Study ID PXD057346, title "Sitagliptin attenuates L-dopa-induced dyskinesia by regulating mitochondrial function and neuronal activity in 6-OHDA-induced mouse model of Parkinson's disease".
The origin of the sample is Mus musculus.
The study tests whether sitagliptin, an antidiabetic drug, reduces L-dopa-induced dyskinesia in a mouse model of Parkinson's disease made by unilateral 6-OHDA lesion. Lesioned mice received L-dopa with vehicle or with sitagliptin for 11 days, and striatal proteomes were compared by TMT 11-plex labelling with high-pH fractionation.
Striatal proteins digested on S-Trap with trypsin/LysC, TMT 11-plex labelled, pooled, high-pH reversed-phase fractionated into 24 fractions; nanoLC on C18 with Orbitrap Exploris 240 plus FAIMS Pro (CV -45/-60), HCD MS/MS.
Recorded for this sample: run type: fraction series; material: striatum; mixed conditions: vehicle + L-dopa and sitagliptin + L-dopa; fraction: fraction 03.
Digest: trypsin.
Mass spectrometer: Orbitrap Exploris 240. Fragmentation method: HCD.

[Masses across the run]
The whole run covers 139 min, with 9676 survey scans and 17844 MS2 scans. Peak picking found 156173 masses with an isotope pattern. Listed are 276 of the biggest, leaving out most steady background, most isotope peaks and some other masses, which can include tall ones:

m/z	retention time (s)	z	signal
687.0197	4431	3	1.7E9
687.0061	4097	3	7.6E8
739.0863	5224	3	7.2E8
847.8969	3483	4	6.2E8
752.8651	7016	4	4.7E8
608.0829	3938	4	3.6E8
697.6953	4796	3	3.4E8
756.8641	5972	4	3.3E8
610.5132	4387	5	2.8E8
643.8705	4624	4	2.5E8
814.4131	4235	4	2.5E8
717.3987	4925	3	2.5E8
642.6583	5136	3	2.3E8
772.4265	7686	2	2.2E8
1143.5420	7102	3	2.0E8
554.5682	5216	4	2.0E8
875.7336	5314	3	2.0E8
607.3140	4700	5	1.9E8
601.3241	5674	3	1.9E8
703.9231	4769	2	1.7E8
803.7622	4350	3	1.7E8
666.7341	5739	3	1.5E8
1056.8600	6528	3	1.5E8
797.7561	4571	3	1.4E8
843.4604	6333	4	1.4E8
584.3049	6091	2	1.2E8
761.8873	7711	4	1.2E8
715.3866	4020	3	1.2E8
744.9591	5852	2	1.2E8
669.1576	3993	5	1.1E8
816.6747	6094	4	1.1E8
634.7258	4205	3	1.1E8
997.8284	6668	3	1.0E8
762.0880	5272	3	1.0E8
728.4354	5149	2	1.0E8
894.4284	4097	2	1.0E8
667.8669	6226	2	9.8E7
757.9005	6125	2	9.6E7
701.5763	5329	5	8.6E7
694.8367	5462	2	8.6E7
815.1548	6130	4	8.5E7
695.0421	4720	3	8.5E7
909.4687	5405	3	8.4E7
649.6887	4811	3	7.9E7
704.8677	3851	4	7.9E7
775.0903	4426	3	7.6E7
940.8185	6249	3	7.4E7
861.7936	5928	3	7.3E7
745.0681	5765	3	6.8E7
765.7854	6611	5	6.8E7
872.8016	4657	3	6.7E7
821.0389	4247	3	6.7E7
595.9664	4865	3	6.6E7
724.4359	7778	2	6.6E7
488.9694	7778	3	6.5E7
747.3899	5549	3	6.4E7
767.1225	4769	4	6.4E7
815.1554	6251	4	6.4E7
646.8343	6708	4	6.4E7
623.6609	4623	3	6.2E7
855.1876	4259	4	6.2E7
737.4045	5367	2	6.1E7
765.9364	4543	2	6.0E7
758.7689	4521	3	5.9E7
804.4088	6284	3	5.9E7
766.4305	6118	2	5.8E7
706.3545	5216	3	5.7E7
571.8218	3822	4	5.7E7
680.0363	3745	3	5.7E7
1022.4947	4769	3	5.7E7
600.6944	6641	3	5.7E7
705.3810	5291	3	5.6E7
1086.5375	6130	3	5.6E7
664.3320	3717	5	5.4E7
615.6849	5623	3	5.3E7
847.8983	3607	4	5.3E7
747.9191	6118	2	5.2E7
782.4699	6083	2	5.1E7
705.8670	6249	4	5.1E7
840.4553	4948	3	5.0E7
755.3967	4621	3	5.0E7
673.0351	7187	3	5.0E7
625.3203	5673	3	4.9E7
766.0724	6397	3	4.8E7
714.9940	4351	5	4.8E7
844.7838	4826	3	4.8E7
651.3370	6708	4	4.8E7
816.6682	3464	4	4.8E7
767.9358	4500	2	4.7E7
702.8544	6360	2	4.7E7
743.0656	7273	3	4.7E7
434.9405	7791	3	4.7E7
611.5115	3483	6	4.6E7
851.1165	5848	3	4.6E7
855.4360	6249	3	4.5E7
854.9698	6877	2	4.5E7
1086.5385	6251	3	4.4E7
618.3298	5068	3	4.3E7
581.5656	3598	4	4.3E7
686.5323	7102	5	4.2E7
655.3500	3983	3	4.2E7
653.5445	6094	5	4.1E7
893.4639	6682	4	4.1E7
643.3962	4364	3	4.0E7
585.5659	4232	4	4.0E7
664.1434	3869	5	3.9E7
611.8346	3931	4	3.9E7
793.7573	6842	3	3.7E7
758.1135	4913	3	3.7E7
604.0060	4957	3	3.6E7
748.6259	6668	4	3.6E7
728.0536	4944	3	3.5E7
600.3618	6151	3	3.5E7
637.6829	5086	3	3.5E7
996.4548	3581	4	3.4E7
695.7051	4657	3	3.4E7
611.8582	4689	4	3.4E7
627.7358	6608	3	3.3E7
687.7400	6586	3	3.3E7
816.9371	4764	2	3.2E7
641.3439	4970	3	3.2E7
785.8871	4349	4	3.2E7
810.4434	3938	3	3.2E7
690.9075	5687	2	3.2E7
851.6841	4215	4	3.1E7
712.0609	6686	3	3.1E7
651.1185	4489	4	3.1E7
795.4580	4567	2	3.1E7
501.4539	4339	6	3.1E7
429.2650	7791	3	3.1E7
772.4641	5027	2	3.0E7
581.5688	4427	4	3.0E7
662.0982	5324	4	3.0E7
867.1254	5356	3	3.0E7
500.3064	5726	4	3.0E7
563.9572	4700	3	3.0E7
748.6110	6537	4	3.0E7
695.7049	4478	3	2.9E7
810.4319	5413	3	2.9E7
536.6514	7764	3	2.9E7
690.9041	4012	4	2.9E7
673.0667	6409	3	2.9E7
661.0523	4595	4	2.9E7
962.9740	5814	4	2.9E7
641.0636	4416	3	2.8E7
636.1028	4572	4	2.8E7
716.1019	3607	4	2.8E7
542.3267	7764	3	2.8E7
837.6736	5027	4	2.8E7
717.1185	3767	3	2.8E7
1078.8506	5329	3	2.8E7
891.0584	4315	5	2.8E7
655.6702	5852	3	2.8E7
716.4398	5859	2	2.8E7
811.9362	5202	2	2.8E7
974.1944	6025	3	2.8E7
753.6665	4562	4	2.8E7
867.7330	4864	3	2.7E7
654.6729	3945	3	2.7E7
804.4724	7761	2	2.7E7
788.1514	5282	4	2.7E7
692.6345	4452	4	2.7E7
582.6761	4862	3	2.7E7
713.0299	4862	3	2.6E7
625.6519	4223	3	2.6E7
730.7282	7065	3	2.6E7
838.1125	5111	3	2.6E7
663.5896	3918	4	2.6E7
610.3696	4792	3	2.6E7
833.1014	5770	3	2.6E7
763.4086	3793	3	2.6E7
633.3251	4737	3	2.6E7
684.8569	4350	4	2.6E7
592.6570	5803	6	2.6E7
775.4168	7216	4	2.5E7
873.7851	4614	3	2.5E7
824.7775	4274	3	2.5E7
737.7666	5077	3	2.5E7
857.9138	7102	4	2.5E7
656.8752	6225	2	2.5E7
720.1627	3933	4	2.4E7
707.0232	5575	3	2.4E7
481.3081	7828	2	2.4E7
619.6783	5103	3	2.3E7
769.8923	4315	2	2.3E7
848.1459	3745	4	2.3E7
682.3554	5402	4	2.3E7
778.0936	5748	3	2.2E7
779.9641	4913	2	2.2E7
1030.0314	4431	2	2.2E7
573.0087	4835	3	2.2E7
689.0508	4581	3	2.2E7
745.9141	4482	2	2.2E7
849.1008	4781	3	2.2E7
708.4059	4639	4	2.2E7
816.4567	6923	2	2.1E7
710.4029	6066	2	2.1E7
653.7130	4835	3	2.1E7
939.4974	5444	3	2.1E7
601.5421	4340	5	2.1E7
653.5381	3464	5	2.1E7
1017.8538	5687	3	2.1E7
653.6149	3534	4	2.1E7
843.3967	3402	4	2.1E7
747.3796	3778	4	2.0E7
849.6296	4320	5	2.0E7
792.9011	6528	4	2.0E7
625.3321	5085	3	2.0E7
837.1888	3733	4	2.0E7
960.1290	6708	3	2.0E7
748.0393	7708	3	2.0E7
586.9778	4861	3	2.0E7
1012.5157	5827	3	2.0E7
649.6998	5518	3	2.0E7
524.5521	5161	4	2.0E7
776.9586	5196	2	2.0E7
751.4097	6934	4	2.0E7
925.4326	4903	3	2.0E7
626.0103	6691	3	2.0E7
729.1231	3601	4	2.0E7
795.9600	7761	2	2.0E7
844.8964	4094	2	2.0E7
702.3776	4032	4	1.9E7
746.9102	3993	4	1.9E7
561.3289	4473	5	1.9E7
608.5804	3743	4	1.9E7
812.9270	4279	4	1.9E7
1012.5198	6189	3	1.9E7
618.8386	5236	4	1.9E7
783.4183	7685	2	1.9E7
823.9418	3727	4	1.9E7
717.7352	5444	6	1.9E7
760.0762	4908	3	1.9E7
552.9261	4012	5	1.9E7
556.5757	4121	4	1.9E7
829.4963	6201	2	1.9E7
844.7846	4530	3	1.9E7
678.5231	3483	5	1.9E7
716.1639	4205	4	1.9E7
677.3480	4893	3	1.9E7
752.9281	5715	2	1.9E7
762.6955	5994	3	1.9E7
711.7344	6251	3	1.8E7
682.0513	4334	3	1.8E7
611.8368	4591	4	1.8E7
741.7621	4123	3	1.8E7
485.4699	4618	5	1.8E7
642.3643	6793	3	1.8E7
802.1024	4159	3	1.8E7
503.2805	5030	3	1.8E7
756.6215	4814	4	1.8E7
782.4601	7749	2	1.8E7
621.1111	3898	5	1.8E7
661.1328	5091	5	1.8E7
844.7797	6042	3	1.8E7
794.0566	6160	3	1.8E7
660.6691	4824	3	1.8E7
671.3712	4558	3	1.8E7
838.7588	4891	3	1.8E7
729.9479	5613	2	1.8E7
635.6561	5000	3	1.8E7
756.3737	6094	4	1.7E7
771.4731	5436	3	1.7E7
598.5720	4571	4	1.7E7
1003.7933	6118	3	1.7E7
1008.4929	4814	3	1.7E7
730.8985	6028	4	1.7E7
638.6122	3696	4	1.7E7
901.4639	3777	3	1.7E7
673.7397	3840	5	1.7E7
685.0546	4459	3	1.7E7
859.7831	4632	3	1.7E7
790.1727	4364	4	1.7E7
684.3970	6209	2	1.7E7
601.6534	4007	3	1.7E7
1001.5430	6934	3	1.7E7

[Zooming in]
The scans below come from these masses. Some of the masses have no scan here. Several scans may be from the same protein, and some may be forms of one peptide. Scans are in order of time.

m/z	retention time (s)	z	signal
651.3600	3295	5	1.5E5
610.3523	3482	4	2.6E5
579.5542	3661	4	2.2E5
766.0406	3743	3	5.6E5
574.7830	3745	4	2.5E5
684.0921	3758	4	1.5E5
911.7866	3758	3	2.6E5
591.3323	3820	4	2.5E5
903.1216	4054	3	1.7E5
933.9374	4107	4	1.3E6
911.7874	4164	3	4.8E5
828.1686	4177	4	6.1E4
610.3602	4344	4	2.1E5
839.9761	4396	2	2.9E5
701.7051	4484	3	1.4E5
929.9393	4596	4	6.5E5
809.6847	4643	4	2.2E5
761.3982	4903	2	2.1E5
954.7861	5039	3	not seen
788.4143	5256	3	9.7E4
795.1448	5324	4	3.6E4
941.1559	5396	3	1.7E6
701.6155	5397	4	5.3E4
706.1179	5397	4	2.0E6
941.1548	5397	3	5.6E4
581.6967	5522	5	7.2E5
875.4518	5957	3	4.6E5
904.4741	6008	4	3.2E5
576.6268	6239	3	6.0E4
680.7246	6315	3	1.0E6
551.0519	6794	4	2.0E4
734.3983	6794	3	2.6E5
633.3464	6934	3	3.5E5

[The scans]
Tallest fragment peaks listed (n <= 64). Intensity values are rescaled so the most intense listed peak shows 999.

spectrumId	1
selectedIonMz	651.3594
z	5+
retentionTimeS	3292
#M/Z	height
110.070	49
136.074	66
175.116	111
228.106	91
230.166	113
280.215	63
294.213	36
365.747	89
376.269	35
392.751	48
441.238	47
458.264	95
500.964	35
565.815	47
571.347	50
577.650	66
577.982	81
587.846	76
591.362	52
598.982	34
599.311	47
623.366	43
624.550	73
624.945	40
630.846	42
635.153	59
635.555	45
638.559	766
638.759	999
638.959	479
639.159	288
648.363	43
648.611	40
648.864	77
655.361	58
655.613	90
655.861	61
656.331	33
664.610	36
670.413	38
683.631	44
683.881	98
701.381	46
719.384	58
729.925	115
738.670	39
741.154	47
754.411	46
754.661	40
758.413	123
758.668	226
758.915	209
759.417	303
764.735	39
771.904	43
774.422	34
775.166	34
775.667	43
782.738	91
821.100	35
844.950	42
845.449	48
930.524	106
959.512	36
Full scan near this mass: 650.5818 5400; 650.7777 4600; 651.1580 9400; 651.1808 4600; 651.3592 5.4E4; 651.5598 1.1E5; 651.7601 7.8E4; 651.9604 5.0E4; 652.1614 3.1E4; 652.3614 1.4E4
Sequences that fit:
- [TMT6plex]-K[TMT6plex]M[Oxidation]NLGVGAYRDDNGK[TMT6plex]PYVLPSVR [0.90]
From: Aspartate aminotransferase, mitochondrial (Got2, P05202)
Labelled peaks: 136.074 = immonium Y, 175.116 = y1, 230.166 = cleaved tag, 294.213 = b1^2, 441.238 = y4-NH3, 458.264 = y4, 571.347 = y5, 587.846 = b7^2, 598.982 = b12^3, 599.311 = b12^3 13C, 623.366 = b8^2, 638.559 = prec-CH4SO^5, 638.759 = prec-CH4SO^5 13C, 638.959 = prec-CH4SO^5 13C2, 639.159 = prec-CH4SO^5 13C3, 670.413 = y6, 729.925 = y11^2, 764.735 = y19^3, 774.422 = b10-NH3^2, 844.950 = y13^2, 845.449 = y13^2 13C, 930.524 = y8

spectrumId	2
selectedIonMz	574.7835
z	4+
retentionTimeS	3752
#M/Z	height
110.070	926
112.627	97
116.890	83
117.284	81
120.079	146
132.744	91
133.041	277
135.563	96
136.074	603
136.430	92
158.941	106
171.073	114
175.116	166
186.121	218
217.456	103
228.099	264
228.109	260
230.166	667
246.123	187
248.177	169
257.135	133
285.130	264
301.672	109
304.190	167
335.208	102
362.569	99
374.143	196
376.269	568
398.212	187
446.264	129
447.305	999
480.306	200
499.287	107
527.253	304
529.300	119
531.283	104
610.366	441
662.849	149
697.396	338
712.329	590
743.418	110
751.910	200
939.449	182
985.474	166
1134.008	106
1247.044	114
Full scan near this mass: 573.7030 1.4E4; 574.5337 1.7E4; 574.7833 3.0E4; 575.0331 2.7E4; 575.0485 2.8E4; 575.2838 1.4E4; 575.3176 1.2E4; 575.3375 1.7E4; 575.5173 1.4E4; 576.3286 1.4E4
Sequences that fit:
- HFIEQGINVC[Carbamidomethyl]LC[Carbamidomethyl]QSYAK[TMT6plex] [0.99]
From: Aspartate aminotransferase, mitochondrial (Got2, P05202)
Labelled peaks: 110.070 = immonium H, 120.079 = immonium F, 133.041 = immonium C(cam), 136.074 = immonium Y, 230.166 = cleaved tag, 257.135 = a2, 285.130 = b2, 374.143 = int NVC[Carbamidomethyl], 376.269 = y1, 398.212 = b3, 447.305 = y2, 527.253 = b4, 610.366 = y3, 697.396 = y4, 712.329 = b6, 939.449 = b8, 985.474 = y6

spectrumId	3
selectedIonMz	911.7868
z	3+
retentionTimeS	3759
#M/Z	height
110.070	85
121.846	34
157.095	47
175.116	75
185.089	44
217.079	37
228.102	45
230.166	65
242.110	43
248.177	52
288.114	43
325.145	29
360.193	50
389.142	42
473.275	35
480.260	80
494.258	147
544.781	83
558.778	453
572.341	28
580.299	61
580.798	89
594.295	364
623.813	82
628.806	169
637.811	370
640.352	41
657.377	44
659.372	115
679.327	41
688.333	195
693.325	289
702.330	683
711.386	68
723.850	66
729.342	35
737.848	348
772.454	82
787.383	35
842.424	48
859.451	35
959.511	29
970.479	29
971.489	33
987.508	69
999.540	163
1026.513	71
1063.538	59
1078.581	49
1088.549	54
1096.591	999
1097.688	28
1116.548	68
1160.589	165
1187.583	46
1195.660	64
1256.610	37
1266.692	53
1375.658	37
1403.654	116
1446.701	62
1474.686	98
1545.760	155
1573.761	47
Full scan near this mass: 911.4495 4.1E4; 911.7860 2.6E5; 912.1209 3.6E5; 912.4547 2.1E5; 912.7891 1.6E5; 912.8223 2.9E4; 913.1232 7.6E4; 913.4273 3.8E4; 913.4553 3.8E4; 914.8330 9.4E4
Sequences that fit:
- [TMT6plex]-ARAEAMQEASEAVPSGM[Oxidation]LSVLGQR [0.99]
From: Malonyl-CoA-acyl carrier protein transacylase, mitochondrial (Mcat, Q8R3F5)
Labelled peaks: 157.095 = int PS-CO, 175.116 = y1, 185.089 = int PS, 217.079 = int SE, 230.166 = cleaved tag, 242.110 = int PSG, 288.114 = int EAS, 360.193 = y3, 389.142 = int MQE, 473.275 = y4, 494.258 = b7^2, 558.778 = b8^2, 572.341 = y5, 580.798 = y11^2, 594.295 = b9^2, 628.806 = b10-H2O^2, 637.811 = b10^2, 640.352 = b4-NH3, 657.377 = b4, 659.372 = y6, 693.325 = b11-H2O^2, 702.330 = b11^2, 711.386 = b5-NH3, 729.342 = b12-NH3^2, 737.848 = b12^2, 772.454 = y7, 787.383 = b13^2, 842.424 = b6-NH3, 859.451 = b6, 959.511 = a7, 970.479 = b7-NH3, 971.489 = b7-NH3 13C, 987.508 = b7, 999.540 = y10-CH4SO, 1063.538 = y10, 1088.549 = a8, 1096.591 = y11-CH4SO, 1116.548 = b8, 1160.589 = y11, 1187.583 = b9, 1195.660 = y12-CH4SO, 1256.610 = b10-H2O, 1266.692 = y13-CH4SO, 1375.658 = a11, 1403.654 = b11, 1446.701 = a12, 1474.686 = b12, 1545.760 = a13, 1573.761 = b13

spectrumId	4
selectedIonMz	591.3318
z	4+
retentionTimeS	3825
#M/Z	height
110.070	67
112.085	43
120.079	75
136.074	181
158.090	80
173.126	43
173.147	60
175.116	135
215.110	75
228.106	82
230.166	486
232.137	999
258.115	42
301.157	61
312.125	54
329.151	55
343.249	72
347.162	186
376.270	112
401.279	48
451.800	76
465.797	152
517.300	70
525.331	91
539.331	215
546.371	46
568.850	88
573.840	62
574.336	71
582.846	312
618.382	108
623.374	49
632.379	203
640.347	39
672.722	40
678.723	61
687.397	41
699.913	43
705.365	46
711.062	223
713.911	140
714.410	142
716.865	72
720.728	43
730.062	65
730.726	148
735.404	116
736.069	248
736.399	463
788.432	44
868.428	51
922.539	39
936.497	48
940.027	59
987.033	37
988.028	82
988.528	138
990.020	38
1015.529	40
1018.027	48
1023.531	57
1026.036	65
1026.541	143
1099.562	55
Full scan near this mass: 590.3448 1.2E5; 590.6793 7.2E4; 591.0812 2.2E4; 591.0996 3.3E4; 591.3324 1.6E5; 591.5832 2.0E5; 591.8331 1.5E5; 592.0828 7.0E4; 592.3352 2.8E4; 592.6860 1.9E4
Sequences that fit:
- [TMT6plex]-LTK[TMT6plex]EFSVYMTK[TMT6plex]DGR [0.99]
From: Aspartate aminotransferase, mitochondrial (Got2, P05202)
Labelled peaks: 112.085 = immonium R-NH3, 120.079 = immonium F, 136.074 = immonium Y, 158.090 = y1-NH3, 175.116 = y1, 215.110 = y2-NH3, 230.166 = cleaved tag, 232.137 = y2, 329.151 = y3-H2O, 343.249 = b1, 347.162 = y3, 401.279 = b3^2, 465.797 = b4^2, 539.331 = b5^2, 573.840 = b6-H2O^2, 574.336 = b6-NH3^2, 582.846 = b6^2, 623.374 = b7-H2O^2, 632.379 = b7^2, 640.347 = y12^3, 672.722 = b11^3, 711.062 = b12^3, 713.911 = b8^2, 714.410 = b8^2 13C, 716.865 = y10^2, 788.432 = y5-NH3, 936.497 = y6, 1099.562 = y7

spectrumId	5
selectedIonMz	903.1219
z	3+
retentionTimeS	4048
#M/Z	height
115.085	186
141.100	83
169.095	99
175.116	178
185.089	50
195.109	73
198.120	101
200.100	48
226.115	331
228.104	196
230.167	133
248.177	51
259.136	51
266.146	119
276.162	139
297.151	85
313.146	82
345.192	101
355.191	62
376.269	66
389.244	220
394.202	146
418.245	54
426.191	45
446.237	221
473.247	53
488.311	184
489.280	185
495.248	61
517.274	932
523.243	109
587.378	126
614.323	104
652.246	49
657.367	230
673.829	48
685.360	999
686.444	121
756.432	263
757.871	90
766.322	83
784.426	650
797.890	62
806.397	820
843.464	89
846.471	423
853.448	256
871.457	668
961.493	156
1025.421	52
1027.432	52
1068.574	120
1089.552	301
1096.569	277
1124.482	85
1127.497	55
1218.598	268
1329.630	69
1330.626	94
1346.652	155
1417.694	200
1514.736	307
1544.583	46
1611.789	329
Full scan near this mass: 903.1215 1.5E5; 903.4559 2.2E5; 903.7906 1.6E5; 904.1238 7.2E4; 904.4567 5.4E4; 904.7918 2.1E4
Sequences that fit:
- [TMT6plex]-DTAPAVSPQPPAQEQDC[Carbamidomethyl]VVVITR [0.99]
From: Inactive tyrosine-protein kinase PRAG1 (Prag1, Q571I4)
Labelled peaks: 141.100 = int AP-CO, 169.095 = int AP, 175.116 = y1, 185.089 = int SP, 195.109 = int PP, 198.120 = int PQ-CO, 200.100 = int AQ, 226.115 = int PQ, 230.167 = cleaved tag, 259.136 = y2-NH3, 266.146 = int PPA, 276.162 = y2, 297.151 = int PAQ, 313.146 = int SPQ, 345.192 = b1, 355.191 = int PAVS, 389.244 = y3, 394.202 = int QPPA, 418.245 = a2, 426.191 = int PAQE, 446.237 = b2, 488.311 = y4, 489.280 = a3, 517.274 = b3, 523.243 = int PPAQE, 587.378 = y5, 614.323 = b4, 657.367 = a5, 673.829 = y11^2, 685.360 = b5, 686.444 = y6, 756.432 = a6, 757.871 = y13^2, 784.426 = b6, 797.890 = y14-NH3^2, 806.397 = y14^2, 843.464 = a7, 846.471 = y7, 853.448 = b7-H2O, 871.457 = b7, 961.493 = y8, 1068.574 = a9, 1089.552 = y9, 1096.569 = b9, 1218.598 = y10, 1329.630 = y11-NH3, 1330.626 = y11-NH3 13C, 1346.652 = y11, 1417.694 = y12, 1514.736 = y13, 1611.789 = y14

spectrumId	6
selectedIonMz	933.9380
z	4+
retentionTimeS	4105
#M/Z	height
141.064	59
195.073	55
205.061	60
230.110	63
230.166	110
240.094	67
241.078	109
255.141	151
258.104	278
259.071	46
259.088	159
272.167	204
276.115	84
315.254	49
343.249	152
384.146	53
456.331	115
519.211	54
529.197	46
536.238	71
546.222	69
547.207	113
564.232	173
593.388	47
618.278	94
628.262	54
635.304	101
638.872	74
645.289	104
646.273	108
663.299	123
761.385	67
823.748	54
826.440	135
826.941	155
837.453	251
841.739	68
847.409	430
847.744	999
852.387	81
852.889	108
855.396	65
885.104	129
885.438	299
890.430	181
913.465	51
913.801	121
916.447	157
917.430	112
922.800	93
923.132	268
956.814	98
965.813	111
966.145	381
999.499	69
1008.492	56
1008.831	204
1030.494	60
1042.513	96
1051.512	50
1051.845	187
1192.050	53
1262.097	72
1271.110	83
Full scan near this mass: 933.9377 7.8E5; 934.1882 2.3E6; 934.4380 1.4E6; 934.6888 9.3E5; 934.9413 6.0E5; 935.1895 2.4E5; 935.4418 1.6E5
Sequences that fit:
- [TMT6plex]-LIHEDGIIRPYDRQESEGSDLLEQEM[Oxidation]GTQE [0.90]
From: a variant or close relative of Intermembrane lipid transfer protein VPS13C (Vps13c, Q8BX70)
Labelled peaks: 230.166 = cleaved tag, 258.104 = y2-H2O, 259.088 = y2-NH3, 276.115 = y2, 315.254 = a1, 343.249 = b1, 456.331 = b2, 593.388 = b3, 638.872 = b9^2, 826.440 = b12^2, 826.941 = b12^2 13C, 837.453 = b5, 847.409 = b20^3, 847.744 = b20^3 13C, 885.104 = b21^3, 885.438 = b21^3 13C, 922.800 = b22^3, 923.132 = b22^3 13C, 965.813 = b23^3, 1008.492 = b24^3, 1051.512 = b25^3, 1262.097 = b20-NH3^2

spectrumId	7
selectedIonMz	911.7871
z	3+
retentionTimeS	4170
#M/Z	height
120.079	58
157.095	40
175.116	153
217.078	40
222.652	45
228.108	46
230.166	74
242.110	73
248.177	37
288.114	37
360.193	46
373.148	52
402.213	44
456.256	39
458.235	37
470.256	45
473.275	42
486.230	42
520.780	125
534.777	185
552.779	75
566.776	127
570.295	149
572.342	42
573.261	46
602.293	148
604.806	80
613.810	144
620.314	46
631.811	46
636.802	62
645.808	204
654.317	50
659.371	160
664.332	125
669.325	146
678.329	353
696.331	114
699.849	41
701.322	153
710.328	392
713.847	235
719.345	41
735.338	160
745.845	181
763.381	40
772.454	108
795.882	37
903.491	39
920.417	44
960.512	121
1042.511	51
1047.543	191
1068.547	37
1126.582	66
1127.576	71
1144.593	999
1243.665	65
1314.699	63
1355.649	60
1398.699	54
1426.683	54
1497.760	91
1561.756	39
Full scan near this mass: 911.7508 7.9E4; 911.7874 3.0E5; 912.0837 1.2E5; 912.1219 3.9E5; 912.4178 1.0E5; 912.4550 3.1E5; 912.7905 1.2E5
The same precursor as scan 3, but 7 min later. A modification may sit on another residue here, which would move the fragments between the two sites. Recurring here: scan 3's y1, y3, y4, y5, y6 and y7.
Sequences that fit:
- [TMT6plex]-ARAEAM[Oxidation]QEASEAVPSGMLSVLGQR [0.99]
From: Malonyl-CoA-acyl carrier protein transacylase, mitochondrial (Mcat, Q8R3F5)
Labelled peaks: 175.116 = y1, 217.078 = int SE, 230.166 = cleaved tag, 242.110 = int PSG, 288.114 = int EAS, 360.193 = y3, 373.148 = int PSGM, 473.275 = y4, 486.230 = int PSGML, 566.776 = b8^2, 572.342 = y5, 573.261 = int PSGMLS, 602.293 = b9^2, 636.802 = b10-H2O^2, 645.808 = b10^2, 659.371 = y6, 701.322 = b11-H2O^2, 710.328 = b11^2, 745.845 = b12^2, 772.454 = y7, 903.491 = y8, 960.512 = y9, 1047.543 = y10, 1068.547 = b8-CH4SO, 1126.582 = y11-H2O, 1127.576 = y11-NH3, 1144.593 = y11, 1243.665 = y12, 1314.699 = y13, 1355.649 = b11-CH4SO, 1426.683 = b12-CH4SO

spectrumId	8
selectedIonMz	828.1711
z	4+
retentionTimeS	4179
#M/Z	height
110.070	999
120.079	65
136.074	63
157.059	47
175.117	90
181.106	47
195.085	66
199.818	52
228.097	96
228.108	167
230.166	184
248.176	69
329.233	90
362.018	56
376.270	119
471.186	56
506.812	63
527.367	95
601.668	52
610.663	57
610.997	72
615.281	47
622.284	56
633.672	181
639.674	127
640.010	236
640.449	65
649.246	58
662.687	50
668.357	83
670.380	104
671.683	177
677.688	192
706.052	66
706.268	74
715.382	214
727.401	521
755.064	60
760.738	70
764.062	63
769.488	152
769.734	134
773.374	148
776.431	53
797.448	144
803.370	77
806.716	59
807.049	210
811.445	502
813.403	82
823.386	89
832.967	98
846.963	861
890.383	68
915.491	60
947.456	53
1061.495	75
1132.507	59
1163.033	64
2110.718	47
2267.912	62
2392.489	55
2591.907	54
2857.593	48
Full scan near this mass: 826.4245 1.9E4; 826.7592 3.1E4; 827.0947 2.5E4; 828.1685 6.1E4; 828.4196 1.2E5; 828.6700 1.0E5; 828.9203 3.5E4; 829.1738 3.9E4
Sequences that fit:
- [TMT6plex]-VVVLESRPTENPAAHSNLYILAGHENSY [0.99]
From: Mitogen-activated protein kinase kinase kinase kinase 5 (Map4k5, Q8BPM2)
Labelled peaks: 110.070 = immonium H, 136.074 = immonium Y, 195.085 = int GH, 230.166 = cleaved tag, 329.233 = b1, 506.812 = b7^2, 527.367 = b3, 610.663 = b15^3, 610.997 = b15^3 13C, 639.674 = b16^3, 640.010 = b16^3 13C, 640.449 = b4, 649.246 = y5, 670.380 = b10^2, 677.688 = b17^3, 706.268 = y6, 715.382 = b18^3, 727.401 = b11^2, 769.488 = b5, 769.734 = b19^3, 811.445 = b13^2, 846.963 = b14^2, 890.383 = y8, 915.491 = b15^2

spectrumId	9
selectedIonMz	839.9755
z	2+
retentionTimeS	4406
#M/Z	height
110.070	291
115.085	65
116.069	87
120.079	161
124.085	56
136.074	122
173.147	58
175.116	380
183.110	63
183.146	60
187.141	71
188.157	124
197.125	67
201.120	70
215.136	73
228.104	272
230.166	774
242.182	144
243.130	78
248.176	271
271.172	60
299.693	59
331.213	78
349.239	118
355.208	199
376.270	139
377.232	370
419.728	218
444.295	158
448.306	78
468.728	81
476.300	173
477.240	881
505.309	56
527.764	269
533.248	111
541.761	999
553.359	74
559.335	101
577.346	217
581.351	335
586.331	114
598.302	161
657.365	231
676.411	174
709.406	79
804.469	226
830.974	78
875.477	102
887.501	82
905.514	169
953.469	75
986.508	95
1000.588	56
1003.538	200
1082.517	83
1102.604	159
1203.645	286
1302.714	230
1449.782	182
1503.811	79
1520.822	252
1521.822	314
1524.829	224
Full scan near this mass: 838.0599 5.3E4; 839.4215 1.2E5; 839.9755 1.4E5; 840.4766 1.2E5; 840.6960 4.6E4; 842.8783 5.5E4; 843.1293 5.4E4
Sequences that fit:
- [TMT6plex]-FVTVQTISGTGALR [0.99]
From: Aspartate aminotransferase, mitochondrial (Got2, P05202)
Labelled peaks: 120.079 = immonium F, 175.116 = y1, 230.166 = cleaved tag, 271.172 = y2-NH3, 349.239 = a1, 377.232 = b1, 448.306 = a2, 476.300 = b2, 559.335 = b3-H2O, 577.346 = b3, 676.411 = b4, 804.469 = b5, 830.974 = prec-H2O^2, 875.477 = y9, 887.501 = b6-H2O, 905.514 = b6, 986.508 = y10-NH3, 1000.588 = b7-H2O, 1003.538 = y10, 1102.604 = y11, 1203.645 = y12, 1302.714 = y13

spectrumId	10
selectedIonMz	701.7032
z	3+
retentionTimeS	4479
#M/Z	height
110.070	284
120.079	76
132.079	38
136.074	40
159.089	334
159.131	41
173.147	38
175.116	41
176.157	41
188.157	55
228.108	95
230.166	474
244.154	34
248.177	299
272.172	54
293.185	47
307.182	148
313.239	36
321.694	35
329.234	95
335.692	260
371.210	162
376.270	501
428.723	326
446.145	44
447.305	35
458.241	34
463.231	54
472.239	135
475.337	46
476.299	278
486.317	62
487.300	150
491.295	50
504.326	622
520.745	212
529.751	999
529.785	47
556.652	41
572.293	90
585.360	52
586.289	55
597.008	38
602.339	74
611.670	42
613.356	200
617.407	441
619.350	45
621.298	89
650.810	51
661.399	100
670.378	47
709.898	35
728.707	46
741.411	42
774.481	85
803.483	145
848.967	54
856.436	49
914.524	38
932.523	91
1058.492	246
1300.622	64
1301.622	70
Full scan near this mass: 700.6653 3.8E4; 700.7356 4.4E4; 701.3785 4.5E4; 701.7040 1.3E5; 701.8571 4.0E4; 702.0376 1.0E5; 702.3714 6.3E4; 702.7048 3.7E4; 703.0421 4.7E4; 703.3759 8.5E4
Sequences that fit:
- [TMT6plex]-VFHGADSDIEWLQK[TMT6plex] [0.99]
From: Exosome complex component 10 (Exosc10, P56960)
Labelled peaks: 110.070 = immonium H, 120.079 = immonium F, 159.089 = immonium W, 230.166 = cleaved tag, 244.154 = y2-NH3^2, 307.182 = b3^2, 329.234 = b1, 335.692 = b4^2, 371.210 = b5^2, 376.270 = y1, 428.723 = b6^2, 463.231 = b7-H2O^2, 472.239 = b7^2, 476.299 = b2, 486.317 = y2-H2O, 487.300 = y2-NH3, 504.326 = y2, 520.745 = b8-H2O^2, 529.751 = b8^2, 585.360 = a3, 586.289 = b9^2, 613.356 = b3, 617.407 = y3, 650.810 = b10^2, 670.378 = b4, 741.411 = b5, 803.483 = y4, 856.436 = b6, 914.524 = y5-H2O, 932.523 = y5, 1058.492 = b8, 1300.622 = b10, 1301.622 = b10 13C

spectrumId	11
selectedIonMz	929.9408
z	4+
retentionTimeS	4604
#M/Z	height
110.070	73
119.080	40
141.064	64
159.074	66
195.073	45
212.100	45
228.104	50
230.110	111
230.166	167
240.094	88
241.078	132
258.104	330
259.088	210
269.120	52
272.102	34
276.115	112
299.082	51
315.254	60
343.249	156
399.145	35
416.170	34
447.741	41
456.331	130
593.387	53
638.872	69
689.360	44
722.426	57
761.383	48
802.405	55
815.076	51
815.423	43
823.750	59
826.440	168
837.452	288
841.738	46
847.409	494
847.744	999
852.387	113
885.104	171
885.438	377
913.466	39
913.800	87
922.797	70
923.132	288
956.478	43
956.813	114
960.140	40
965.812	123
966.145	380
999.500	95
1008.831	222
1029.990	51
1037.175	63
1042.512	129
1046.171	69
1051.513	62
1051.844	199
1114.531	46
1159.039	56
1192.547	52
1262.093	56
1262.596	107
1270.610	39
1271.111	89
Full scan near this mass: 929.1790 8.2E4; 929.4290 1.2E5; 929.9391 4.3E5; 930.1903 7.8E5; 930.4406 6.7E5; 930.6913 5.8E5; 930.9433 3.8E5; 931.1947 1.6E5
Against scan 6, this peptide measures about 15.99 Da lighter. Recurring here: that scan's b9^2, b12^2, b20^3, b21^3, b22^3, b23^3, b25^3 and y2.
Sequences that fit:
- [TMT6plex]-LIHEDGIIRPYDRQESEGSDLLEQEMGTQE [0.90]
From: a variant or close relative of Intermembrane lipid transfer protein VPS13C (Vps13c, Q8BX70)
Labelled peaks: 110.070 = immonium H, 230.166 = cleaved tag, 258.104 = y2-H2O, 259.088 = y2-NH3, 276.115 = y2, 315.254 = a1, 343.249 = b1, 416.170 = y4-H2O, 447.741 = b6^2, 456.331 = b2, 593.387 = b3, 638.872 = b9^2, 722.426 = b4, 826.440 = b12^2, 837.452 = b5, 847.409 = b20^3, 847.744 = b20^3 13C, 885.104 = b21^3, 885.438 = b21^3 13C, 922.797 = b22^3, 965.812 = b23^3, 966.145 = b23^3 13C, 1051.513 = b25^3, 1051.844 = b25^3 13C, 1262.093 = b20-NH3^2, 1262.596 = b20-NH3^2 13C, 1270.610 = b20^2, 1271.111 = b20^2 13C

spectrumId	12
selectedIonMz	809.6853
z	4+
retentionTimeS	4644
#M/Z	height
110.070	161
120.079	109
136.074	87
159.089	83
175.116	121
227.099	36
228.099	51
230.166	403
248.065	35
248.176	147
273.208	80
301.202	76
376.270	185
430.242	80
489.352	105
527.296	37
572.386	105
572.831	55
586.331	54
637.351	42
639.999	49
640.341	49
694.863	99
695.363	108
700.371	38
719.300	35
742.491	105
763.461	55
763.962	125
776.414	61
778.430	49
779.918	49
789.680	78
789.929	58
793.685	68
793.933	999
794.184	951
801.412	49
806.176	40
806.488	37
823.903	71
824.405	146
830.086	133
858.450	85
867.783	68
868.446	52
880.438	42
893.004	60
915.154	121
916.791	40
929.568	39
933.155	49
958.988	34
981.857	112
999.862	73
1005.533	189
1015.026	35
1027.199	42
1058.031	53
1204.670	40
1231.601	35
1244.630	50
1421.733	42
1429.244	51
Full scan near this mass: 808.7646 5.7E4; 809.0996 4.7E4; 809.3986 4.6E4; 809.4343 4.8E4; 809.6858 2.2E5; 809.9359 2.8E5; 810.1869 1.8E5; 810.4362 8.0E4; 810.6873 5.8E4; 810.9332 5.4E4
Sequences that fit:
- [TMT6plex]-AEGVNSK[TMT6plex]EDEELRQSLWGLM[Oxidation]IK[TMT6plex] [0.99]
From: Translation initiation factor eIF2B subunit epsilon (Eif2b5, Q8CHW4)
Labelled peaks: 159.089 = immonium W, 230.166 = cleaved tag, 273.208 = a1, 301.202 = b1, 376.270 = y1, 430.242 = b2, 489.352 = y2, 572.386 = y3-CH4SO, 572.831 = b7^2, 586.331 = b4, 637.351 = b8^2, 694.863 = b9^2, 695.363 = b9^2 13C, 700.371 = b5, 742.491 = y5-CH4SO, 793.685 = prec-CH4SO^4, 806.488 = y5, 823.903 = b11^2, 880.438 = b12^2, 1421.733 = b21-H2O^2

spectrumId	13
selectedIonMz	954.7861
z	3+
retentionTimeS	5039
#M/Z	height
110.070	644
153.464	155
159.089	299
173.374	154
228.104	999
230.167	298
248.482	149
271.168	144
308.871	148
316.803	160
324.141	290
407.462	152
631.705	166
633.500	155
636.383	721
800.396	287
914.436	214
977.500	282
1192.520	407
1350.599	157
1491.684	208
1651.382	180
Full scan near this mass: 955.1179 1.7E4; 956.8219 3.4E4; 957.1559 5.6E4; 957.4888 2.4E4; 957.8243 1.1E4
Sequences that fit:
- [TMT6plex]-ENNNVNYDWIHWAPEDPYK[TMT6plex] [0.90]
From: 1,4-alpha-glucan-branching enzyme (Gbe1, Q9D6Y9)
Labelled peaks: 110.070 = immonium H, 159.089 = immonium W, 230.167 = cleaved tag, 324.141 = int HW, 636.383 = y3, 800.396 = b5, 914.436 = b6, 977.500 = y6, 1192.520 = b8, 1491.684 = b10

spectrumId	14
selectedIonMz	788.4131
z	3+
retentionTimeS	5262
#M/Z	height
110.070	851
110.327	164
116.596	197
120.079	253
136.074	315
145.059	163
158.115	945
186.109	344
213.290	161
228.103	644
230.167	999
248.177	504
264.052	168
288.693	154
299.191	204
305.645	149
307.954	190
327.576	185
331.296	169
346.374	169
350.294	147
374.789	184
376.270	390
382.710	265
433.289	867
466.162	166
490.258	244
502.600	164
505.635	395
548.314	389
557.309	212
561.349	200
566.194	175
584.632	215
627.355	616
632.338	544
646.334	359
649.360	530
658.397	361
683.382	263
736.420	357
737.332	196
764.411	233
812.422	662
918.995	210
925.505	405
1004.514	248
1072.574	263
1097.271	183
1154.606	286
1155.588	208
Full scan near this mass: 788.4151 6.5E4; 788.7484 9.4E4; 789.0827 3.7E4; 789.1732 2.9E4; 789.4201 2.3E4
Sequences that fit: no peptide assigned

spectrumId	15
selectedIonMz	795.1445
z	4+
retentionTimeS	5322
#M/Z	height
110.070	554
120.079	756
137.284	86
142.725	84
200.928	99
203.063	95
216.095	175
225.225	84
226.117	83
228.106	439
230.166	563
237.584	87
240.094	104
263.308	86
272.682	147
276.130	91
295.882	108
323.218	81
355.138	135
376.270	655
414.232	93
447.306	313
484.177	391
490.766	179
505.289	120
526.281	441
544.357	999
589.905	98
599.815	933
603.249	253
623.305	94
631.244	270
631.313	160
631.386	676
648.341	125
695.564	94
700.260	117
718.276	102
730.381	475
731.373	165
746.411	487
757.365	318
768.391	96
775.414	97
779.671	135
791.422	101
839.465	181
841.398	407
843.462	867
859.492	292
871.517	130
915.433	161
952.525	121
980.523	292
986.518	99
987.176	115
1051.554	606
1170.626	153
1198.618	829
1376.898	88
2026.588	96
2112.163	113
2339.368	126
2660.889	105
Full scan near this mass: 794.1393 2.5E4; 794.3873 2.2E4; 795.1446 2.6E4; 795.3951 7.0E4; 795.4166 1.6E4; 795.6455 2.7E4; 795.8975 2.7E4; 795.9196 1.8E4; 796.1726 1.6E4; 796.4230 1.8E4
Sequences that fit:
- [TMT6plex]-ENTGVLHAFPPC[Carbamidomethyl]EFSQQFLDSPAK[TMT6plex] [0.99]
From: RNA-binding protein 15 (Rbm15, Q0VBL3)
Labelled peaks: 110.070 = immonium H, 120.079 = immonium F, 203.063 = int DS, 216.095 = int NT, 230.166 = cleaved tag, 272.682 = y3^2, 276.130 = int QF, 355.138 = int PPC[Carbamidomethyl], 376.270 = y1, 447.306 = y2, 484.177 = int PPC[Carbamidomethyl]E, 490.766 = b7^2, 526.281 = b8^2, 544.357 = y3, 599.815 = b9^2, 631.244 = int PPC[Carbamidomethyl]EF, 631.313 = b4, 631.386 = y4, 648.341 = b10^2, 718.276 = int PPC[Carbamidomethyl]EFS, 730.381 = b5, 746.411 = y5, 841.398 = b13^2, 843.462 = b6, 859.492 = y6, 952.525 = a7, 980.523 = b7, 1051.554 = b8, 1170.626 = a9, 1198.618 = b9

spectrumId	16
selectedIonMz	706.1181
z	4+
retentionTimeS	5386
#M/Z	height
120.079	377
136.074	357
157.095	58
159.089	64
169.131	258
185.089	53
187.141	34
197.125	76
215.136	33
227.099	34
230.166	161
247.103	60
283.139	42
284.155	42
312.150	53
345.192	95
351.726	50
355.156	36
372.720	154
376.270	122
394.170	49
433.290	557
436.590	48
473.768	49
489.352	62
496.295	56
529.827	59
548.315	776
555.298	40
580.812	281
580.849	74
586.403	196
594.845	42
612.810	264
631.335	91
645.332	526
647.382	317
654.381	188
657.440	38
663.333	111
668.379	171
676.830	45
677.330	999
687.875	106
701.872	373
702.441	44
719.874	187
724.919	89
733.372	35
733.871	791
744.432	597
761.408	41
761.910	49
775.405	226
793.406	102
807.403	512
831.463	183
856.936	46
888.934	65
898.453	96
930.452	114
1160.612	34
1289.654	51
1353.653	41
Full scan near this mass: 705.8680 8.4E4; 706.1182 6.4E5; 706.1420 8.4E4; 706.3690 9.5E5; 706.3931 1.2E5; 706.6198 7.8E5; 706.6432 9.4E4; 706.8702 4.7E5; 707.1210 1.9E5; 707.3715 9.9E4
Sequences that fit:
- [TMT6plex]-DK[TMT6plex]PM[Oxidation]YDEIFYTLSPVDGK[TMT6plex] [0.99]
From: EH domain-containing protein 3 (Ehd3, Q9QXY6)
Labelled peaks: 120.079 = immonium F, 136.074 = immonium Y, 157.095 = int SP-CO, 169.131 = int PV-CO, 185.089 = int SP, 187.141 = int TL-CO, 197.125 = int PV, 215.136 = int TL, 230.166 = cleaved tag, 284.155 = int SPV, 312.150 = int PVD, 345.192 = b1, 351.726 = b2^2, 372.720 = y5^2, 376.270 = y1, 433.290 = y2, 473.768 = b4^2, 548.315 = y3, 555.298 = b5^2, 612.810 = b6^2, 647.382 = y4, 677.330 = b7^2, 702.441 = b2, 733.871 = b8^2, 744.432 = y5, 807.403 = b9^2, 831.463 = y6, 856.936 = y13^2, 888.934 = b10^2, 930.452 = b11-H2O^2, 1160.612 = b6-CH4SO, 1289.654 = b7-CH4SO, 1353.653 = b7

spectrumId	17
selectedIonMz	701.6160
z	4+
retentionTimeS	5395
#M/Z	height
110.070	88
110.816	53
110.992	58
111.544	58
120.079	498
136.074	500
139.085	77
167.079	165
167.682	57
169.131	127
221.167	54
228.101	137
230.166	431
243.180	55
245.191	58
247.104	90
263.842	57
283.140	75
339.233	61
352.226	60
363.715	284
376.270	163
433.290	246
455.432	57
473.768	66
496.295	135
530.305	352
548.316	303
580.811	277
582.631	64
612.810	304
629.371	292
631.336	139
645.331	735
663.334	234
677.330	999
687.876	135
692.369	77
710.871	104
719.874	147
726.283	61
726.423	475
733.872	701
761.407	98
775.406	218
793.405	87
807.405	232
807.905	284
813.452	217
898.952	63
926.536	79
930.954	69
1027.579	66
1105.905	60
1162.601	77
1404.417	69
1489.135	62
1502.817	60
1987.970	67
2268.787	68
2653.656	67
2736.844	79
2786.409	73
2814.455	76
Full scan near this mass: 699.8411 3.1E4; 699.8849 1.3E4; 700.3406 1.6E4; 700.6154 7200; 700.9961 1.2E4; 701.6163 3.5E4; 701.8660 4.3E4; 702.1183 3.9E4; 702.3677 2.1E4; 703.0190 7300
Against scan 16, the neutral mass is about 18.01 Da lighter. Shared peaks include scan 16's b4^2, b6^2, b7^2, b8^2, b9^2, y1 and y2. Moved by the same mass, divided by the ion's charge: scan 16's y3 to 530.305, y4 to 629.371, y5 to 726.423, y5^2 to 363.715, y6 to 813.452.
Sequences that fit:
- [TMT6plex]-DK[TMT6plex]PM[Oxidation]YDEIFYTLSPVD[Dehydrated]GK[TMT6plex] [0.85]
- none of these [0.15]
From: EH domain-containing protein 3 (Ehd3, Q9QXY6)
Labelled peaks: 120.079 = immonium F, 136.074 = immonium Y, 230.166 = cleaved tag, 363.715 = y5^2, 376.270 = y1, 433.290 = y2, 473.768 = b4^2, 530.305 = y3, 612.810 = b6^2, 629.371 = y4, 677.330 = b7^2, 726.423 = y5, 733.872 = b8^2, 807.405 = b9^2, 807.905 = b9^2 13C, 813.452 = y6, 926.536 = y7, 1027.579 = y8

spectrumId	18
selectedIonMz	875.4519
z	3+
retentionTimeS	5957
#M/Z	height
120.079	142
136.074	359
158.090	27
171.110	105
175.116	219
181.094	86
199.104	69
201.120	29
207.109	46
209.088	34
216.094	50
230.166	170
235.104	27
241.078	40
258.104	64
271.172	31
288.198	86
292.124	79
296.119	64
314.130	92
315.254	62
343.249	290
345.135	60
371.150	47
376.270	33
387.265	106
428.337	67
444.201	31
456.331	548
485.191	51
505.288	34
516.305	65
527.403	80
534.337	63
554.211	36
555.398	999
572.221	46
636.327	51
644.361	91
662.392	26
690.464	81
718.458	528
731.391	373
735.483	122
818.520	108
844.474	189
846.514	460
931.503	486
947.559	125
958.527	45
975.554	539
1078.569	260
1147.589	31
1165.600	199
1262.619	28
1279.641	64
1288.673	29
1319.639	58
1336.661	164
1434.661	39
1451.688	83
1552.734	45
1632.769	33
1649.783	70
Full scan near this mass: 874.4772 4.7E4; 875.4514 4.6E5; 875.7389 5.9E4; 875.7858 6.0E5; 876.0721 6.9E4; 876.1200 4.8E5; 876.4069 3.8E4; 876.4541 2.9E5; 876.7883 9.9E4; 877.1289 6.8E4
Sequences that fit:
- [TMT6plex]-LIVYQEPTDGNSFSLSQEVLR [0.99]
From: Stimulator of interferon genes protein (Sting1, Q3TBT3)
Labelled peaks: 120.079 = immonium F, 136.074 = immonium Y, 158.090 = y1-NH3, 171.110 = int PT-CO, 175.116 = y1, 181.094 = int PT-H2O, 199.104 = int PT, 201.120 = int SL, 207.109 = int SF-CO, 216.094 = int SQ, 230.166 = cleaved tag, 235.104 = int SF, 258.104 = int QE, 271.172 = y2-NH3, 288.198 = y2, 292.124 = int YQ, 296.119 = int PTD-H2O, 314.130 = int PTD, 315.254 = a1, 343.249 = b1, 345.135 = int SQE, 371.150 = int PTDG, 387.265 = y3, 428.337 = a2, 444.201 = int SQEV, 456.331 = b2, 485.191 = int PTDGN, 516.305 = y4, 527.403 = a3, 555.398 = b3, 572.221 = int PTDGNS, 644.361 = y5, 690.464 = a4, 718.458 = b4, 731.391 = y6, 818.520 = a5, 844.474 = y7, 846.514 = b5, 931.503 = y8, 947.559 = a6, 958.527 = b6-NH3, 975.554 = b6, 1078.569 = y9, 1147.589 = y10-H2O, 1165.600 = y10, 1262.619 = y11-NH3, 1279.641 = y11, 1288.673 = b9, 1319.639 = y12-NH3, 1336.661 = y12, 1434.661 = y13-NH3, 1451.688 = y13, 1552.734 = y14, 1632.769 = y15-NH3, 1649.783 = y15

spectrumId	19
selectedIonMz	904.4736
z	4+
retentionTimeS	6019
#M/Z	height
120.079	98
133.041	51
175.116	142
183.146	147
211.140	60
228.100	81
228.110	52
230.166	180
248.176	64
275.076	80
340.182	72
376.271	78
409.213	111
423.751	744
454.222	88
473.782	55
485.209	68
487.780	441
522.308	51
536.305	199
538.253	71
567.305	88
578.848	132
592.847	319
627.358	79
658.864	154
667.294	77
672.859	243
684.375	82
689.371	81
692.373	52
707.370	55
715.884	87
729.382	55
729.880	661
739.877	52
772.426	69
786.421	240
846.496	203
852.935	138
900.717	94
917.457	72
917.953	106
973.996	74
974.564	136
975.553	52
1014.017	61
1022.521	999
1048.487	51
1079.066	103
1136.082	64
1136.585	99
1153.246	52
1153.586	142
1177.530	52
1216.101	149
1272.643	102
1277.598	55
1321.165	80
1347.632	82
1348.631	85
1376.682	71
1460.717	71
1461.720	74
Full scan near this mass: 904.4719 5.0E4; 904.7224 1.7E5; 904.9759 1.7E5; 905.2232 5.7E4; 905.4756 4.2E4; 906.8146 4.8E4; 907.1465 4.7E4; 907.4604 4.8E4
Sequences that fit:
- [TMT6plex]-SK[TMT6plex]GDQPLC[Carbamidomethyl]NIPIENILAVERLEEESFR [0.99]
From: Ras GTPase-activating protein 3 (Rasa3, Q60790)
Labelled peaks: 120.079 = immonium F, 133.041 = immonium C(cam), 175.116 = y1, 183.146 = int PL-CO, 211.140 = int PL, 230.166 = cleaved tag, 275.076 = int C[Carbamidomethyl]N, 340.182 = int PIE, 409.213 = y3, 423.751 = b4^2, 454.222 = int DQPL, 485.209 = int PLC[Carbamidomethyl]N, 487.780 = b5^2, 536.305 = b6^2, 538.253 = y4, 567.305 = int PIENI, 592.847 = b7^2, 667.294 = y5, 672.859 = b8^2, 729.880 = b9^2, 786.421 = b10^2, 846.496 = b4, 852.935 = y14^2, 917.457 = y15^2, 917.953 = y15^2 13C, 973.996 = y16^2, 1014.017 = y17-NH3^2, 1022.521 = y17^2, 1048.487 = y8-NH3, 1079.066 = y18^2, 1136.082 = y19^2, 1136.585 = y19^2 13C, 1177.530 = y9-NH3, 1216.101 = y20^2, 1272.643 = y21^2, 1321.165 = y22^2, 1347.632 = y11-NH3, 1348.631 = y11-NH3 13C, 1376.682 = y23-NH3^2, 1460.717 = y12-NH3, 1461.720 = y12-NH3 13C

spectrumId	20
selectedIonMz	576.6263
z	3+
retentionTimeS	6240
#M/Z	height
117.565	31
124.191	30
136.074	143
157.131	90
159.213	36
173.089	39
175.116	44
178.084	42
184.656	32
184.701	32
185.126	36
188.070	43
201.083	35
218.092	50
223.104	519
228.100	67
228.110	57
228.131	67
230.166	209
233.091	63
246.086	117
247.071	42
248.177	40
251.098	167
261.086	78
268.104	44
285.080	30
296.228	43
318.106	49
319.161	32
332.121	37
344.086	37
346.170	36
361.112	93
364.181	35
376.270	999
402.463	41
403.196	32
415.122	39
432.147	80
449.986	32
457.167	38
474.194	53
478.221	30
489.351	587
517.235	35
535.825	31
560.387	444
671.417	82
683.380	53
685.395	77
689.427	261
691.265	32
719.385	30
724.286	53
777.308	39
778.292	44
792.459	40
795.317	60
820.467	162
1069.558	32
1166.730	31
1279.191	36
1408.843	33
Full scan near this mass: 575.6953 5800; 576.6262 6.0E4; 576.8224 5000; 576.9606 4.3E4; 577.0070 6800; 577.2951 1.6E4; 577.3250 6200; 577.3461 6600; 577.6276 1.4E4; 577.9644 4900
Sequences that fit:
- SYLNMDAIMEAIK[TMT6plex] [0.99]
From: Propionyl-CoA carboxylase alpha chain, mitochondrial (Pcca, Q91ZA3)
Labelled peaks: 136.074 = immonium Y, 157.131 = int AI-CO, 173.089 = int EA-CO, 185.126 = int AI, 201.083 = int EA, 218.092 = int NM-CO, 223.104 = a2, 228.131 = int LN, 230.166 = cleaved tag, 233.091 = int ME-CO, 246.086 = int NM, 247.071 = int MD, 251.098 = b2, 261.086 = int ME, 318.106 = int MDA, 332.121 = int MEA, 346.170 = b3-H2O, 361.112 = int NMD, 364.181 = b3, 376.270 = y1, 432.147 = int NMDA, 474.194 = int LNMD, 478.221 = b4, 489.351 = y2, 560.387 = y3, 671.417 = y4-H2O, 689.427 = y4, 724.286 = b6, 777.308 = b7-H2O, 778.292 = b7-NH3, 795.317 = b7, 820.467 = y5

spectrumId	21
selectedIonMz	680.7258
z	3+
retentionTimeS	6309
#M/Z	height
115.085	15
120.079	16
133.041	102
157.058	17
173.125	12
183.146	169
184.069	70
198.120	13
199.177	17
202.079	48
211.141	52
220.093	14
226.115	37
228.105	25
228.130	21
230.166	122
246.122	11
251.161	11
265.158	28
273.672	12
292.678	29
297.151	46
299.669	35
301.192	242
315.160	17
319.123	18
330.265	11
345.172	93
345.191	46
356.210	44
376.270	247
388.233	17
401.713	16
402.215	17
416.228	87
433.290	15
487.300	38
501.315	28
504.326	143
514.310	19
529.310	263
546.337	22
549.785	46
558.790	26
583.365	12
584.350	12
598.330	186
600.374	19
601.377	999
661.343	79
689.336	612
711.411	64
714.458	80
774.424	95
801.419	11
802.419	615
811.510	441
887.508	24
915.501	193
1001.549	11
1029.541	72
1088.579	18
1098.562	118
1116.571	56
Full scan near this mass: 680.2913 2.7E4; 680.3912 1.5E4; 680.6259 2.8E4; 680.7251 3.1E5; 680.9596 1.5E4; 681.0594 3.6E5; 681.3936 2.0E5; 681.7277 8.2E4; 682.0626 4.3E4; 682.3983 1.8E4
Sequences that fit:
- [TMT6plex]-DALC[Carbamidomethyl]LINSIPLPQK[TMT6plex] [0.99]
From: Intermembrane lipid transfer protein VPS13C (Vps13c, Q8BX70)
Labelled peaks: 133.041 = immonium C(cam), 183.146 = int IP-CO, 184.069 = int NS-H2O, 198.120 = int PQ-CO, 202.079 = int NS, 211.141 = int IP, 226.115 = int PQ, 228.130 = int IN, 230.166 = cleaved tag, 292.678 = y3-NH3^2, 297.151 = int INS-H2O, 301.192 = y3^2, 315.160 = int INS, 345.191 = b1, 376.270 = y1, 388.233 = a2, 416.228 = b2, 487.300 = y2-NH3, 501.315 = a3, 504.326 = y2, 529.310 = b3, 583.365 = y3-H2O, 584.350 = y3-NH3, 601.377 = y3, 661.343 = a4, 689.336 = b4, 714.458 = y4, 774.424 = a5, 802.419 = b5, 811.510 = y5, 887.508 = a6, 915.501 = b6, 1001.549 = a7, 1029.541 = b7, 1088.579 = a8, 1098.562 = b8-H2O, 1116.571 = b8

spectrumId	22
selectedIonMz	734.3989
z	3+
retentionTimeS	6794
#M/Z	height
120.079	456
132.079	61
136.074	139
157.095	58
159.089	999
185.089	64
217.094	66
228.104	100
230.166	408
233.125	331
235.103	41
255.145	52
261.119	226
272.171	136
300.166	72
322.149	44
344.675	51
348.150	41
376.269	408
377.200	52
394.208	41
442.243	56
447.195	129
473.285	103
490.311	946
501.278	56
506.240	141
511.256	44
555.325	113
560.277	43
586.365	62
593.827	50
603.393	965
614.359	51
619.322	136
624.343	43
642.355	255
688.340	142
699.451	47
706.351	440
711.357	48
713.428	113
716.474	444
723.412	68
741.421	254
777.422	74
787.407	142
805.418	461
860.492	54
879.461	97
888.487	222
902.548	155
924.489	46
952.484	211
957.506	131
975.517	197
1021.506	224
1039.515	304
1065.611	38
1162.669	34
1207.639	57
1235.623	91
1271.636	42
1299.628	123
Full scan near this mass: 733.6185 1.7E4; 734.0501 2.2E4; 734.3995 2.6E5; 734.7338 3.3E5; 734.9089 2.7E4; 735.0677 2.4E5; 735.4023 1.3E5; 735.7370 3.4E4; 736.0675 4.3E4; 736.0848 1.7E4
Sequences that fit:
- [TMT6plex]-M[Oxidation]ELSVFSPYWLINK[TMT6plex] [0.99]
From: Intermembrane lipid transfer protein VPS13C (Vps13c, Q8BX70)
Labelled peaks: 120.079 = immonium F, 136.074 = immonium Y, 157.095 = int SP-CO, 159.089 = immonium W, 185.089 = int SP, 217.094 = int FS-H2O, 230.166 = cleaved tag, 233.125 = int PY-CO, 235.103 = int FS, 261.119 = int PY, 272.171 = int WL-CO, 300.166 = int WL, 348.150 = int SPY, 376.269 = y1, 377.200 = b1, 442.243 = b2-CH4SO, 447.195 = int PYW, 473.285 = y2-NH3, 490.311 = y2, 506.240 = b2, 555.325 = b3-CH4SO, 560.277 = int PYWL, 586.365 = y3-NH3, 603.393 = y3, 619.322 = b3, 642.355 = b4-CH4SO, 688.340 = b4-H2O, 699.451 = y4-NH3, 706.351 = b4, 716.474 = y4, 741.421 = b5-CH4SO, 777.422 = a5, 787.407 = b5-H2O, 805.418 = b5, 888.487 = b6-CH4SO, 902.548 = y5, 924.489 = a6, 952.484 = b6, 975.517 = b7-CH4SO, 1021.506 = b7-H2O, 1039.515 = b7, 1065.611 = y6, 1162.669 = y7, 1235.623 = b9-CH4SO, 1271.636 = a9, 1299.628 = b9

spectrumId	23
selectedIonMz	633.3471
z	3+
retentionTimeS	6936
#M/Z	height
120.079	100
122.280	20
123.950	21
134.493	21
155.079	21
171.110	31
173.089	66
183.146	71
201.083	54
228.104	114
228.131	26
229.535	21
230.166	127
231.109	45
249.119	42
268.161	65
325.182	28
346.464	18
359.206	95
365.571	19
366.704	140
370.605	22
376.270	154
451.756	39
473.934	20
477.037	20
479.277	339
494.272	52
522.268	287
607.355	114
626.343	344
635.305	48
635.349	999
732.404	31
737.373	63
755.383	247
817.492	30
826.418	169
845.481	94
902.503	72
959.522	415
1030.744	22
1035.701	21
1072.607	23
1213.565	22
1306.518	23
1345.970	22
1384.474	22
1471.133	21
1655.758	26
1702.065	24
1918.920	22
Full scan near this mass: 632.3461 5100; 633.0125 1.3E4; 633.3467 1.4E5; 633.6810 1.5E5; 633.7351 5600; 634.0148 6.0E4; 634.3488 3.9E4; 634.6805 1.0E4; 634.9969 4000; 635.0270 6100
Sequences that fit:
- [TMT6plex]-EYLPIGGLAEFCK[TMT6plex] [0.99]
From: Aspartate aminotransferase, mitochondrial (Got2, P05202)
Labelled peaks: 120.079 = immonium F, 171.110 = int IG, 173.089 = int AE-CO, 201.083 = int AE, 228.131 = int IGG, 230.166 = cleaved tag, 268.161 = int PIG, 325.182 = int PIGG, 359.206 = b1, 376.270 = y1, 479.277 = y2, 494.272 = a2, 522.268 = b2, 607.355 = a3, 626.343 = y3, 635.349 = b3, 732.404 = b4, 737.373 = y4-H2O, 755.383 = y4, 817.492 = a5, 826.418 = y5, 845.481 = b5, 902.503 = b6, 959.522 = b7, 1072.607 = b8

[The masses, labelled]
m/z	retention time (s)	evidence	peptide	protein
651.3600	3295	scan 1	[TMT6plex]-K[TMT6plex]M[Oxidation]NLGVGAYRDDNGK[TMT6plex]PYVLPSVR	Got2
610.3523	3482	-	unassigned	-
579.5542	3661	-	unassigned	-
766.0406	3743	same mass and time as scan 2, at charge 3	HFIEQGINVC[Carbamidomethyl]LC[Carbamidomethyl]QSYAK[TMT6plex]	Got2
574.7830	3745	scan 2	HFIEQGINVC[Carbamidomethyl]LC[Carbamidomethyl]QSYAK[TMT6plex]	Got2
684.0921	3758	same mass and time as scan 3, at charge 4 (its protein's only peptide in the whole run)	[TMT6plex]-ARAEAMQEASEAVPSGM[Oxidation]LSVLGQR	Mcat (rests on one peptide)
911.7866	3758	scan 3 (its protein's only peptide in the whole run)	[TMT6plex]-ARAEAMQEASEAVPSGM[Oxidation]LSVLGQR	Mcat (rests on one peptide)
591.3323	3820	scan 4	[TMT6plex]-LTK[TMT6plex]EFSVYMTK[TMT6plex]DGR	Got2
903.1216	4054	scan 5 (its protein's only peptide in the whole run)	[TMT6plex]-DTAPAVSPQPPAQEQDC[Carbamidomethyl]VVVITR	Prag1 (rests on one peptide)
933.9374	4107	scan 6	[TMT6plex]-LIHEDGIIRPYDRQESEGSDLLEQEM[Oxidation]GTQE	a variant or close relative of Vps13c
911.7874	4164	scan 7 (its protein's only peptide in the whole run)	[TMT6plex]-ARAEAM[Oxidation]QEASEAVPSGMLSVLGQR	Mcat (rests on one peptide)
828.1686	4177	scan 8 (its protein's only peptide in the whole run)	[TMT6plex]-VVVLESRPTENPAAHSNLYILAGHENSY	Map4k5 (rests on one peptide)
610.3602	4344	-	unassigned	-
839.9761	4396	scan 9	[TMT6plex]-FVTVQTISGTGALR	Got2
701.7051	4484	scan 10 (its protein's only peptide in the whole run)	[TMT6plex]-VFHGADSDIEWLQK[TMT6plex]	Exosc10 (rests on one peptide)
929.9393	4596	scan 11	[TMT6plex]-LIHEDGIIRPYDRQESEGSDLLEQEMGTQE	a variant or close relative of Vps13c
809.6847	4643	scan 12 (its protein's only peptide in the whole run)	[TMT6plex]-AEGVNSK[TMT6plex]EDEELRQSLWGLM[Oxidation]IK[TMT6plex]	Eif2b5 (rests on one peptide)
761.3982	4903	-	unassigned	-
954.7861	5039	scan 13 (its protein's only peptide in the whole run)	[TMT6plex]-ENNNVNYDWIHWAPEDPYK[TMT6plex]	Gbe1 (rests on one peptide)
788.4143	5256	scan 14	unassigned	-
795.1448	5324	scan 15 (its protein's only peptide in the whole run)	[TMT6plex]-ENTGVLHAFPPC[Carbamidomethyl]EFSQQFLDSPAK[TMT6plex]	Rbm15 (rests on one peptide)
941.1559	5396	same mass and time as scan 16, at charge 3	[TMT6plex]-DK[TMT6plex]PM[Oxidation]YDEIFYTLSPVDGK[TMT6plex]	Ehd3
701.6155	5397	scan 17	[TMT6plex]-DK[TMT6plex]PM[Oxidation]YDEIFYTLSPVD[Dehydrated]GK[TMT6plex]	Ehd3
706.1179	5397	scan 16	[TMT6plex]-DK[TMT6plex]PM[Oxidation]YDEIFYTLSPVDGK[TMT6plex]	Ehd3
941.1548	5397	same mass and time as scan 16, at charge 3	[TMT6plex]-DK[TMT6plex]PM[Oxidation]YDEIFYTLSPVDGK[TMT6plex]	Ehd3
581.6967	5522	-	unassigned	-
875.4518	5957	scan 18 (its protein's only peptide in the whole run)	[TMT6plex]-LIVYQEPTDGNSFSLSQEVLR	Sting1 (rests on one peptide)
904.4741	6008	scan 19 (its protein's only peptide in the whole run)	[TMT6plex]-SK[TMT6plex]GDQPLC[Carbamidomethyl]NIPIENILAVERLEEESFR	Rasa3 (rests on one peptide)
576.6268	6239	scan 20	SYLNMDAIMEAIK[TMT6plex]	Pcca
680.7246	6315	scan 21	[TMT6plex]-DALC[Carbamidomethyl]LINSIPLPQK[TMT6plex]	Vps13c
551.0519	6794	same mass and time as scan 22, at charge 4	[TMT6plex]-M[Oxidation]ELSVFSPYWLINK[TMT6plex]	Vps13c
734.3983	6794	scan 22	[TMT6plex]-M[Oxidation]ELSVFSPYWLINK[TMT6plex]	Vps13c
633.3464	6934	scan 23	[TMT6plex]-EYLPIGGLAEFCK[TMT6plex]	Got2

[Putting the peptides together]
- Scans 1, 2, 4, 9 and 23: 5 peptides of Aspartate aminotransferase, mitochondrial (Got2, P05202). These scans cover residues 59-81, 95-107, 126-139, 263-279 and 394-407 of its 430 residues.
- Scans 6, 11, 21 and 22: 3 peptides of Intermembrane lipid transfer protein VPS13C (Vps13c, Q8BX70) or of its close relatives.